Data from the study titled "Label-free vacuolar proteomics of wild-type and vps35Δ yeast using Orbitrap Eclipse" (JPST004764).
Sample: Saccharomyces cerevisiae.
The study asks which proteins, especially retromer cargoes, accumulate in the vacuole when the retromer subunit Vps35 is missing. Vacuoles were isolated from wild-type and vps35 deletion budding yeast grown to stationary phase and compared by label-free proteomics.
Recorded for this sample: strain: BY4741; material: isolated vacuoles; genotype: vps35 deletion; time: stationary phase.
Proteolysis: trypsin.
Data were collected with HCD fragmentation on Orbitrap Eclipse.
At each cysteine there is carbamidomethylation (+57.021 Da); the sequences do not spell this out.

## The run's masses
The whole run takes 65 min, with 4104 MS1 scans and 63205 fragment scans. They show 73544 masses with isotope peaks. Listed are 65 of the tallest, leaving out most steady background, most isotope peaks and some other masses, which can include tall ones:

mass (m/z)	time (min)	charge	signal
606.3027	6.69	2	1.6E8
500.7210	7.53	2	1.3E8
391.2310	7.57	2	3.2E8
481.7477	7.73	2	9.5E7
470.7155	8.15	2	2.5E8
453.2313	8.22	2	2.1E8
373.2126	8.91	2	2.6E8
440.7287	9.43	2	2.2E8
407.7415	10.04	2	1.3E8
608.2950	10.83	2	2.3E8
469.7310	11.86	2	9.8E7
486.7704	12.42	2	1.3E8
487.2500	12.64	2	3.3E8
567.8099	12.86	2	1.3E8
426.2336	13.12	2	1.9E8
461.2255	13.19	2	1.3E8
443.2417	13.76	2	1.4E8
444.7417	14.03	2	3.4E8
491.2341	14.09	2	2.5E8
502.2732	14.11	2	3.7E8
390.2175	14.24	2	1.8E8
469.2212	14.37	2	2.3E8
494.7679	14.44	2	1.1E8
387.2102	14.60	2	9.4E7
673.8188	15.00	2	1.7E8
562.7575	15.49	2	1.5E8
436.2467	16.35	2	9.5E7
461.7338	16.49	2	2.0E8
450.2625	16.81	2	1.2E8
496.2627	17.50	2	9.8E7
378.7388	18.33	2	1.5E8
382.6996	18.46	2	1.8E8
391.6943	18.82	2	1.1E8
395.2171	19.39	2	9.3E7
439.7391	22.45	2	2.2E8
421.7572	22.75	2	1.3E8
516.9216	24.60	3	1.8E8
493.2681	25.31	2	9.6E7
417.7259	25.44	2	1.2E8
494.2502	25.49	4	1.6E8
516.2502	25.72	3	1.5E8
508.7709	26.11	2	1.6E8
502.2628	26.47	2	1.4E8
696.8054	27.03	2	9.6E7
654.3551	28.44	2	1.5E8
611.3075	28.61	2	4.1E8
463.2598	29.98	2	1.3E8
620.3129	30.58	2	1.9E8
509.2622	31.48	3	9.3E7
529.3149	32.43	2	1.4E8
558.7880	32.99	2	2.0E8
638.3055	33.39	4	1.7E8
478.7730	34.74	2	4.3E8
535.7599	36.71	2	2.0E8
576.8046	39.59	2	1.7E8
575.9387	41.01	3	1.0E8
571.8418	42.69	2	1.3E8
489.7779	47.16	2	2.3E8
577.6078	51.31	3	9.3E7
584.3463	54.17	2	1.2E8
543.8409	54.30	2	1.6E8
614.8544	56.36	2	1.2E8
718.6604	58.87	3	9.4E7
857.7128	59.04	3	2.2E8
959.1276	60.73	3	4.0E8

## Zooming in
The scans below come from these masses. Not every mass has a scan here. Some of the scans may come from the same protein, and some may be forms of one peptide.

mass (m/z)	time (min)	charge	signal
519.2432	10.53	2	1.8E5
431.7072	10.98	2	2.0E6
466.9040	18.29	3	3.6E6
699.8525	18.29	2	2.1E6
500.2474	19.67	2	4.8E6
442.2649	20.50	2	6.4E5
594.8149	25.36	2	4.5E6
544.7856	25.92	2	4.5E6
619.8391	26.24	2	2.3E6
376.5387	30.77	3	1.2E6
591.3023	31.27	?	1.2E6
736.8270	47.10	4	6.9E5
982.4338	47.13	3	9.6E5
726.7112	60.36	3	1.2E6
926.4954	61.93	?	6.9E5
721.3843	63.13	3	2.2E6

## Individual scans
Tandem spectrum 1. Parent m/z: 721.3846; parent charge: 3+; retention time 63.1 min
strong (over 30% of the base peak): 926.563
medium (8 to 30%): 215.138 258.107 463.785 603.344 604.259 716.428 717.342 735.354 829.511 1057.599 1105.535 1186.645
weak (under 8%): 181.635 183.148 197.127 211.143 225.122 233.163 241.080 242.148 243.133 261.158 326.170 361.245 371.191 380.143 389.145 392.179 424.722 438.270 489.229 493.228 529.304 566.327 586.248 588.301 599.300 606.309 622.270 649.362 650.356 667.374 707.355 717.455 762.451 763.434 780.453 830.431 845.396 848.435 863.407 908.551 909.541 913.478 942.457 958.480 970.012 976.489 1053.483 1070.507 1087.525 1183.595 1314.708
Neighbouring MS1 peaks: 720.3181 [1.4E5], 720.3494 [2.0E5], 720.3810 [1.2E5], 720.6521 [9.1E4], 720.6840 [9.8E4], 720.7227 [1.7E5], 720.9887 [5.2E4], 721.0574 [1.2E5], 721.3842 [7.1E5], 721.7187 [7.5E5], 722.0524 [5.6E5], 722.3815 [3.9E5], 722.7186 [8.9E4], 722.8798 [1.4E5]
First choice: ELTYDLLQEMPLLNQTIK
Conf.: 99%
Could also be: n/a
Assignments: 361.245 = y3 +TIK, 603.344 = y5 +NQ, 716.428 = y6 +L, 829.511 = y7 +L, 926.563 = y8 +P, 463.785 = y8++, 1057.599 = y9 +M, 529.304 = y9++, 1186.645 = y10 +E, 1314.708 = y11 +Q, 243.133 = b2 +EL, 622.270 = b5 +TYD, 735.354 = b6 +L, 848.435 = b7 +L, 976.489 = b8 +Q, 1105.535 = b9 +E, 908.551 = y8-H2O, 909.541 = y8-NH3, 225.122 = b2-H2O, 326.170 = b3-H2O, 489.229 = b4-H2O, 604.259 = b5-H2O, 717.342 = b6-H2O, 830.431 = b7-H2O, 958.480 = b8-H2O, 1087.525 = b9-H2O, 215.138 = a2, 707.355 = a6, 183.148 = PL-CO internal, 211.143 = PL internal, 242.148 = LQ internal, 258.107 = QE internal, 371.191 = LQE internal, 380.143 = TYD internal, 389.145 = QEM internal, 392.179 = YDL internal, 438.270 = PLLN internal, 493.228 = LTYD internal, 566.327 = PLLNQ internal, 667.374 = PLLNQT internal

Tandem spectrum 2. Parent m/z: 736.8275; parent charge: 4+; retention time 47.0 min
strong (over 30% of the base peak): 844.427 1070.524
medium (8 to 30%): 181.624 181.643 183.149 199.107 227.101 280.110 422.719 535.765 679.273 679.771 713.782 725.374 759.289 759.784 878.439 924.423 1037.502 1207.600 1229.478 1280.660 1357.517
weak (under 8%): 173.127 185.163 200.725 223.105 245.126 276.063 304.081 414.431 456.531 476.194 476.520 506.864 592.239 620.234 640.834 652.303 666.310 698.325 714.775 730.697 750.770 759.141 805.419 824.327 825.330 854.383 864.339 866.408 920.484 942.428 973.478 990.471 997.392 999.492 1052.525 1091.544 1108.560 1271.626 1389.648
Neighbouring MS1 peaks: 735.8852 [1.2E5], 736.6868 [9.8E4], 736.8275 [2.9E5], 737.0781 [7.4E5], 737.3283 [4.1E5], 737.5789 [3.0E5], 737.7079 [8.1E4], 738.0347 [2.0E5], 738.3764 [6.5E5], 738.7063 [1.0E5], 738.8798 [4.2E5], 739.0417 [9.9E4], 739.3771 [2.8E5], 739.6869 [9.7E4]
First choice: CDTDKPFDSYQCFPLPEPSQTHFK
Conf.: 90%
Could also be: n/a
Assignments: 844.427 = y7, 422.719 = y7++, 973.478 = y8 +E, 1070.524 = y9 +P, 535.765 = y9++, 1280.660 = y11 +PL, 640.834 = y11++, 276.063 = b2 +CD, 620.234 = b5 +TDK, 864.339 = b7 +PF, 1229.478 = b10 +DSY, 1357.517 = b11 +Q, 679.273 = b11++, 759.289 = b12++ +C, 1052.525 = y9-H2O, 750.770 = b12-NH3++, 592.239 = a5, 199.107 = PE-CO internal, 227.101 = PE internal, 245.126 = PF internal, 698.325 = PSQTHF internal, 679.771 = b11++ 13C, 759.784 = b12++ 13C

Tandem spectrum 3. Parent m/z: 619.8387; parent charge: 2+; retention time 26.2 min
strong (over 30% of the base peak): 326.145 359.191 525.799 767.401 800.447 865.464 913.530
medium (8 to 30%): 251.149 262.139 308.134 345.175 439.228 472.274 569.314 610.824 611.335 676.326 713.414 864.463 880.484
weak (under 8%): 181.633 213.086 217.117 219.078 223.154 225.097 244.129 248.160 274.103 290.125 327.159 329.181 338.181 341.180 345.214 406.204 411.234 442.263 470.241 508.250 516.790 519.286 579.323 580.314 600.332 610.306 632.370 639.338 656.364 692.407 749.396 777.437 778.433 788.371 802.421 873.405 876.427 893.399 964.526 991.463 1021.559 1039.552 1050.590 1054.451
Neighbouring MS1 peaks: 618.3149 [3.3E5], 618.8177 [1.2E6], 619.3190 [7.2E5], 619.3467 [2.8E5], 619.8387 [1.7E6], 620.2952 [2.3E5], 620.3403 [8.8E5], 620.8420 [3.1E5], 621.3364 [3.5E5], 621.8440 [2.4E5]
First choice: TSHLSLQIPDK
Conf.: 99%
Could also be: n/a
Assignments: 262.139 = y2 +DK, 359.191 = y3 +P, 472.274 = y4 +I, 600.332 = y5 +Q, 713.414 = y6 +L, 800.447 = y7 +S, 913.530 = y8 +L, 1050.590 = y9 +H, 525.799 = y9++, 569.314 = y10++ +S, 326.145 = b3 +TSH, 439.228 = b4 +L, 639.338 = b6 +SL, 767.401 = b7 +Q, 880.484 = b8 +I, 244.129 = y2-H2O, 341.180 = y3-H2O, 516.790 = y9-H2O++, 308.134 = b3-H2O, 508.250 = b5-H2O, 749.396 = b7-H2O, 411.234 = a4, 213.086 = PD internal, 223.154 = HL-CO internal, 225.097 = SH internal, 251.149 = HL internal, 329.181 = SLQ internal, 338.181 = SHL internal, 442.263 = LSLQ internal

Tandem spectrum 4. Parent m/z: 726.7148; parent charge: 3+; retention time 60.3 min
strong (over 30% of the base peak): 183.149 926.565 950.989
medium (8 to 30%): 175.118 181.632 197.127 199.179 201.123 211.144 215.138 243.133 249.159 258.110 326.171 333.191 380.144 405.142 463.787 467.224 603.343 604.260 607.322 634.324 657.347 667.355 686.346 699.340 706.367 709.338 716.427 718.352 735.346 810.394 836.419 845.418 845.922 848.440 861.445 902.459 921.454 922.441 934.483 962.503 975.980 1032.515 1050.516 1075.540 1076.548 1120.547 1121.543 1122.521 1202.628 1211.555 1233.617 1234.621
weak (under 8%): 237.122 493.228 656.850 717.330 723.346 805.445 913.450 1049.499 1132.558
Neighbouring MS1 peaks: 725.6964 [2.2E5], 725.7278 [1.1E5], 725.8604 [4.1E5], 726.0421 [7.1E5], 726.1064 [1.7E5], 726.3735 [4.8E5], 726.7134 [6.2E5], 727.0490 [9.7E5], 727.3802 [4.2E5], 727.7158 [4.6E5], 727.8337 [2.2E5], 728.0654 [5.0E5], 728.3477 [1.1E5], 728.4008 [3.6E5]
Relative to scan 1, the neutral mass is about 15.99 Da heavier. Shared peaks include that scan's b2, b6, b7, y5, y6, y8 and y8++. Moved by the same mass: scan 1's y10 to 1202.628.
First choice: ELTYDLLQEM[+15.9949]PLLNQTIK
Conf.: 90%
Could also be: n/a
Assignments: 603.343 = y5, 716.427 = y6 +L, 926.565 = y8 +PL, 463.787 = y8++, 1202.628 = y10 +EM[+15.9949], 243.133 = b2 +EL, 735.346 = b6, 848.440 = b7 +L, 656.850 = y11-H2O++, 657.347 = y11-NH3++, 326.171 = b3-H2O, 604.260 = b5-H2O, 215.138 = a2, 380.144 = TYD internal, 405.142 = QEM[+15.9949] internal, 493.228 = LTYD internal

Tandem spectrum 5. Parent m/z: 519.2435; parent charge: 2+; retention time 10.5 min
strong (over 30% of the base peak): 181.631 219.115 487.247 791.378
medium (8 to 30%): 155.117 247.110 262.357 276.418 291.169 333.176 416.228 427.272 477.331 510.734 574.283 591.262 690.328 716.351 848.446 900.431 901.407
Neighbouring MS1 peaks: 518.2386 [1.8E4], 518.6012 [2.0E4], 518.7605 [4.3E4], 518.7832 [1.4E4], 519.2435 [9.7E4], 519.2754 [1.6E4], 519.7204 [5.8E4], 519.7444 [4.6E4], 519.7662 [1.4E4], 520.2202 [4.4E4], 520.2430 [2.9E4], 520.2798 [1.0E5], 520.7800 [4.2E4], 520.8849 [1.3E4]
First choice: M[+15.9949]VTVEEADK
Conf.: 99%
Could also be: n/a
Assignments: 333.176 = y3 +ADK, 591.262 = y5 +EE, 690.328 = y6 +V, 791.378 = y7 +T, 247.110 = b2 +M[+15.9949]V, 219.115 = a2, 487.247 = prec-CH4SO++, 510.734 = prec-NH3++

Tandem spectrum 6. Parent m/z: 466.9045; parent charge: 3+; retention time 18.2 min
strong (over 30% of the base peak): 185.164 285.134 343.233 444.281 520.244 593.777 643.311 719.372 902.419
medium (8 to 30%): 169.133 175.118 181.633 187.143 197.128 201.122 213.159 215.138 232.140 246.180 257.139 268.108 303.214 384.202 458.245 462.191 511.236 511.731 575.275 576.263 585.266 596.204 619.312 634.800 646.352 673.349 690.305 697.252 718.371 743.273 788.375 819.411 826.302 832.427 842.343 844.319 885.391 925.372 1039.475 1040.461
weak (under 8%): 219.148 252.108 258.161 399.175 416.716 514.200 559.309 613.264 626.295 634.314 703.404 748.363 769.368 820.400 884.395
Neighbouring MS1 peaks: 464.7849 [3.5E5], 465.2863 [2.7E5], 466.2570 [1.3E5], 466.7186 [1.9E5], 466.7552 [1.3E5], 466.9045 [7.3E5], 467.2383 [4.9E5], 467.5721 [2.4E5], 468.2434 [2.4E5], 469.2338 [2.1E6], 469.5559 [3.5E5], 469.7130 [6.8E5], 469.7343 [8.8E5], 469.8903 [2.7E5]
First choice: IVFHNDNDTPVK
Conf.: 99%
Could also be: n/a
Assignments: 246.180 = y2 +VK, 343.233 = y3 +P, 444.281 = y4 +T, 559.309 = y5 +D, 673.349 = y6 +N, 788.375 = y7 +D, 902.419 = y8 +N, 1039.475 = y9 +H, 520.244 = y9++, 593.777 = y10++ +F, 643.311 = y11++ +V, 213.159 = b2 +IV, 885.391 = y8-NH3, 511.236 = y9-H2O++, 511.731 = y9-NH3++, 585.266 = y10-NH3++, 634.800 = y11-NH3++, 185.164 = a2, 169.133 = PV-CO internal, 197.128 = PV internal, 252.108 = HN internal, 257.139 = FH-CO internal, 285.134 = FH internal, 384.202 = VFH internal, 399.175 = FHN internal, 514.200 = FHND internal

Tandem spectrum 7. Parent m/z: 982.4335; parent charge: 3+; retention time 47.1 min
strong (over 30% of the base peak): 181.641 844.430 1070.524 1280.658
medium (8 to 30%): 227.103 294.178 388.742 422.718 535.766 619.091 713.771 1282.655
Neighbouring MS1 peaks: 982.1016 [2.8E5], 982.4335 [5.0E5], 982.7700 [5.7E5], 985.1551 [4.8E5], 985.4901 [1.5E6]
First choice: CDTDKPFDSYQCFPLPEPSQTHFK isolated at M+1
Conf.: 60%
Could also be: n/a
Assignments: 294.178 = y2 +FK, 844.430 = y7, 422.718 = y7++, 1070.524 = y9 +PE, 535.766 = y9++, 1280.658 = y11 +PL, 227.103 = PE internal

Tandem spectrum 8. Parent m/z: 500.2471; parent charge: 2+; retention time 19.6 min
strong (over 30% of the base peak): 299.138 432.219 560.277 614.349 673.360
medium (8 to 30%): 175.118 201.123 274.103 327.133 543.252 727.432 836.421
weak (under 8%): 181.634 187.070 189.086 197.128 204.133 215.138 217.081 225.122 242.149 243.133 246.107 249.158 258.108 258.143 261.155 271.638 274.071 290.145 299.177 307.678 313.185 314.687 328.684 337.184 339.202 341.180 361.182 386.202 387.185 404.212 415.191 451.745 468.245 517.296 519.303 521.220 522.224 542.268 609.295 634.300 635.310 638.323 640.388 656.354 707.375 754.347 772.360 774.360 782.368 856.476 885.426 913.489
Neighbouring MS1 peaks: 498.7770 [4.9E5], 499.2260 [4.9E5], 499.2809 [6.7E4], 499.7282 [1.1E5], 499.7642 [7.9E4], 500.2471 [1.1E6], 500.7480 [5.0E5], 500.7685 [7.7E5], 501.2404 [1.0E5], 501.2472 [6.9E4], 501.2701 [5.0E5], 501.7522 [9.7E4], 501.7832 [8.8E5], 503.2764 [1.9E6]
First choice: YYLQAADR
Conf.: 99%
Could also be: n/a
Assignments: 175.118 = y1 +R, 290.145 = y2 +D, 361.182 = y3 +A, 432.219 = y4 +A, 560.277 = y5 +Q, 673.360 = y6 +L, 337.184 = y6++, 836.421 = y7 +Y, 327.133 = b2 +YY, 415.191 = y4-NH3, 542.268 = y5-H2O, 543.252 = y5-NH3, 271.638 = y5-H2O++, 299.138 = a2, 187.070 = AD internal, 242.149 = LQ internal, 258.108 = AAD internal, 313.185 = LQA internal
Likely interfering peptide: SGELPLQEK, charge 2, m/z 500.77; its peaks: 274.103 = b3, 387.185 = b4, 404.212 = y3, 517.296 = y4, 614.349 = y5, 727.432 = y6, 856.476 = y7, 913.489 = y8

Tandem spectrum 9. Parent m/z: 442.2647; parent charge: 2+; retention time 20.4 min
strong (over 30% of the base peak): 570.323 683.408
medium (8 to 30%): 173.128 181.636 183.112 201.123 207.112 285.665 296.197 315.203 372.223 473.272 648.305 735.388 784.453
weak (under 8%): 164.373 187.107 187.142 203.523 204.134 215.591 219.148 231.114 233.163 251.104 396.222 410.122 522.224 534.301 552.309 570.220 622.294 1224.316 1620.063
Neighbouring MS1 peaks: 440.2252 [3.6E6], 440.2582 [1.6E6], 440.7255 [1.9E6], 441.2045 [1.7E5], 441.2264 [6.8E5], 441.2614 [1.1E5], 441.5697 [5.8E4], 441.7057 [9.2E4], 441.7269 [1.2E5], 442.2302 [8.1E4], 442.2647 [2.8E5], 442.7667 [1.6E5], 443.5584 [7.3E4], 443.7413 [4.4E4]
First choice: VTLPTGPAK
Conf.: 99%
Could also be: n/a
Assignments: 315.203 = y3 +PAK, 372.223 = y4 +G, 473.272 = y5 +T, 570.323 = y6 +P, 285.665 = y6++, 683.408 = y7 +L, 784.453 = y8 +T, 201.123 = b2 +VT, 552.309 = y6-H2O, 183.112 = b2-H2O, 296.197 = b3-H2O, 173.128 = a2

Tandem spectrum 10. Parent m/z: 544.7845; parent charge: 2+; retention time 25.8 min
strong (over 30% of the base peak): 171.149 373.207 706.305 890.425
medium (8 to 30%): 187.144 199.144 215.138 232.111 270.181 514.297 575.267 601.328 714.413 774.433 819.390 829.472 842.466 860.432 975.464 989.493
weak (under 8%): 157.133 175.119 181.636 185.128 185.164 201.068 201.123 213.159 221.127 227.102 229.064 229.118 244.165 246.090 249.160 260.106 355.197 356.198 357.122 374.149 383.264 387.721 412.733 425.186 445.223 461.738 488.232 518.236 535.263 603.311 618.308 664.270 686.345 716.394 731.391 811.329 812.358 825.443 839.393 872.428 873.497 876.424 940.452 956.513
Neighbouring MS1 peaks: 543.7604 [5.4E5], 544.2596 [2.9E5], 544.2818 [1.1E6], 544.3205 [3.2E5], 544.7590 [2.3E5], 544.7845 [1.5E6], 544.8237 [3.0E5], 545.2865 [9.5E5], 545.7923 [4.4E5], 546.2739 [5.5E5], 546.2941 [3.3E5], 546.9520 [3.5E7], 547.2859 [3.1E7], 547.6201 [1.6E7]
First choice: VVALMSDPEK
Conf.: 99%
Could also be: n/a
Assignments: 373.207 = y3 +PEK, 488.232 = y4 +D, 575.267 = y5 +S, 706.305 = y6 +M, 819.390 = y7 +L, 890.425 = y8 +A, 989.493 = y9 +V, 199.144 = b2 +VV, 270.181 = b3 +A, 383.264 = b4 +L, 355.197 = y3-H2O, 171.149 = a2, 157.133 = AL-CO internal, 185.128 = AL internal, 227.102 = PE internal

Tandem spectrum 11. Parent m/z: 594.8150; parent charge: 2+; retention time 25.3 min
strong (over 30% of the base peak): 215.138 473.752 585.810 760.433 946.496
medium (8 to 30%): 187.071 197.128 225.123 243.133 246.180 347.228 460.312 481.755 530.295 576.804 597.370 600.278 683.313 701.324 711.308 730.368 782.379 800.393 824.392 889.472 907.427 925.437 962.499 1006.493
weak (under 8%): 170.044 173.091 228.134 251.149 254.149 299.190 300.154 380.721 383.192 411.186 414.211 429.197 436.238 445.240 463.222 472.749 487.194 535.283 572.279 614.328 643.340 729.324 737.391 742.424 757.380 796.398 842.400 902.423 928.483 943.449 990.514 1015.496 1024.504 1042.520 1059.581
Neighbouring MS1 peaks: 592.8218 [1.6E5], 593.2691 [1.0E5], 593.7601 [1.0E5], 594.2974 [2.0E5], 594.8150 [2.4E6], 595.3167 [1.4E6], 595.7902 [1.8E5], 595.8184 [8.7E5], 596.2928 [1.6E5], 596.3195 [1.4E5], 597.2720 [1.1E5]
First choice: ELGEYHLTVK
Conf.: 99%
Could also be: n/a
Assignments: 246.180 = y2 +VK, 347.228 = y3 +T, 460.312 = y4 +L, 597.370 = y5 +H, 299.190 = y5++, 760.433 = y6 +Y, 380.721 = y6++, 889.472 = y7 +E, 445.240 = y7++, 946.496 = y8 +G, 473.752 = y8++, 1059.581 = y9 +L, 530.295 = y9++, 243.133 = b2 +EL, 300.154 = b3 +G, 429.197 = b4 +E, 729.324 = b6 +YH, 842.400 = b7 +L, 943.449 = b8 +T, 1042.520 = b9 +V, 742.424 = y6-H2O, 436.238 = y7-H2O++, 928.483 = y8-H2O, 225.123 = b2-H2O, 411.186 = b4-H2O, 711.308 = b6-H2O, 824.392 = b7-H2O, 925.437 = b8-H2O, 463.222 = b8-H2O++, 1024.504 = b9-H2O, 215.138 = a2, 701.324 = a6, 585.810 = prec-H2O++, 187.071 = GE internal, 251.149 = HL internal, 414.211 = YHL internal, 487.194 = GEYH internal

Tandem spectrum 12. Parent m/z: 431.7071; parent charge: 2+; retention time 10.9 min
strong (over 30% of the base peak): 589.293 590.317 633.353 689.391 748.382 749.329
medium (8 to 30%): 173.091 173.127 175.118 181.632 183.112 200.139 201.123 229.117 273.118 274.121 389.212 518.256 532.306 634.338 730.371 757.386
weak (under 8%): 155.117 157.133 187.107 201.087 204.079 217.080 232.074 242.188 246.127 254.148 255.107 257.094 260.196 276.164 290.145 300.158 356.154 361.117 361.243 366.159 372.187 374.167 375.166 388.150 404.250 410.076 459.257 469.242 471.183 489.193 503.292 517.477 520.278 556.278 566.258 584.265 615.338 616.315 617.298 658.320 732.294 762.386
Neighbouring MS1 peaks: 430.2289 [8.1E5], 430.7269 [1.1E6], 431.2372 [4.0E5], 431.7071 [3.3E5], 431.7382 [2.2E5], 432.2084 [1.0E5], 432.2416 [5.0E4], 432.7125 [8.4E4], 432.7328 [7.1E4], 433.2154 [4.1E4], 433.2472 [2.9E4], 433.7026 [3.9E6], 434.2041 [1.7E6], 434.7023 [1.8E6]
First choice: ICAEVDR
Conf.: 99%
Could also be: n/a
Assignments: 175.118 = y1 +R, 290.145 = y2 +D, 389.212 = y3 +V, 518.256 = y4 +E, 589.293 = y5 +A, 749.329 = y6 +C, 375.166 = y6++, 274.121 = b2 +IC, 273.118 = y2-NH3, 372.187 = y3-NH3, 732.294 = y6-NH3, 366.159 = y6-H2O++, 246.127 = a2, 361.117 = CAE internal

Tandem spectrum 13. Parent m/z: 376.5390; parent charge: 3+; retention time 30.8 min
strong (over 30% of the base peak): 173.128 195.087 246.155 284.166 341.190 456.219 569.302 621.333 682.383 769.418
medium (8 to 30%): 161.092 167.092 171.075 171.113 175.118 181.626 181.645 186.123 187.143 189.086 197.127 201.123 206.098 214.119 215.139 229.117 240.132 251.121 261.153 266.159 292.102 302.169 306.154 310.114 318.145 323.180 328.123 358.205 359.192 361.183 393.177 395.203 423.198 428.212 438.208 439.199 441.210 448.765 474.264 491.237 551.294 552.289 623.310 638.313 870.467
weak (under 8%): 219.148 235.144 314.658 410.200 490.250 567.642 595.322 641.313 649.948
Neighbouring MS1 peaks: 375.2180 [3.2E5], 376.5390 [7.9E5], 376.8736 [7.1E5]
First choice: SGLTSLLDGHK
Conf.: 99%
Could also be: n/a
Assignments: 284.166 = y2 +HK, 341.190 = y3 +G, 456.219 = y4 +D, 569.302 = y5 +L, 682.383 = y6 +L, 769.418 = y7 +S, 870.467 = y8 +T, 359.192 = b4, 266.159 = y2-H2O, 323.180 = y3-H2O, 438.208 = y4-H2O, 439.199 = y4-NH3, 551.294 = y5-H2O, 240.132 = b3-H2O, 428.212 = b5-H2O, 161.092 = TS-CO internal, 167.092 = GH-CO internal, 171.075 = TS-H2O internal, 171.113 = GL internal, 173.128 = SL-CO internal, 187.143 = LT-CO internal, 189.086 = TS internal, 195.087 = GH internal, 197.127 = LT-H2O internal, 201.123 = SL internal, 215.139 = LT internal, 229.117 = LD internal, 302.169 = LTS internal, 310.114 = DGH internal, 423.198 = LDGH internal

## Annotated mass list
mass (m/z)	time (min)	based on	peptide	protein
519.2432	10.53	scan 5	M[+15.9949]VTVEEADK	GPI16
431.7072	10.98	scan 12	ICAEVDR	GPI16
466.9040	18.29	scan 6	IVFHNDNDTPVK	GPI16
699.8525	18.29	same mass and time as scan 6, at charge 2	IVFHNDNDTPVK	GPI16
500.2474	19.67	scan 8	YYLQAADR	GPI16
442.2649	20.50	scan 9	VTLPTGPAK	ERG11
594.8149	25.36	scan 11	ELGEYHLTVK	CWH41
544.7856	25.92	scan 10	VVALMSDPEK	CWH41
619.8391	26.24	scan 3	TSHLSLQIPDK	CWH41
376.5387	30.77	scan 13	SGLTSLLDGHK	GPI16
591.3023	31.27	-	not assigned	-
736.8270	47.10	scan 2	CDTDKPFDSYQCFPLPEPSQTHFK	GPI16
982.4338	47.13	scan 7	CDTDKPFDSYQCFPLPEPSQTHFK isolated at M+1 (uncertain)	GPI16, if the peptide is right
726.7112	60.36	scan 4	ELTYDLLQEM[+15.9949]PLLNQTIK	ERG11
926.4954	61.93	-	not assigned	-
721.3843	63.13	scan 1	ELTYDLLQEMPLLNQTIK	ERG11

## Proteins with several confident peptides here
- Scans 1, 4 and 9: 2 peptides of Lanosterol 14-alpha demethylase CYP51 (ERG11, P10614). These scans cover residues 354-371 and 510-518 of its 530 residues.
- Scans 2, 5, 6, 8, 12 and 13: 6 peptides of GPI transamidase component GPI16 (GPI16, P38875). These scans cover residues 219-229, 290-313, 335-341, 413-424, 462-469 and 575-583 of its 610 residues. Scan 7 may belong here too.
- Scans 3, 10 and 11: 3 peptides of Mannosyl-oligosaccharide glucosidase (CWH41, P53008). These scans cover residues 191-200, 226-236 and 710-719 of its 833 residues.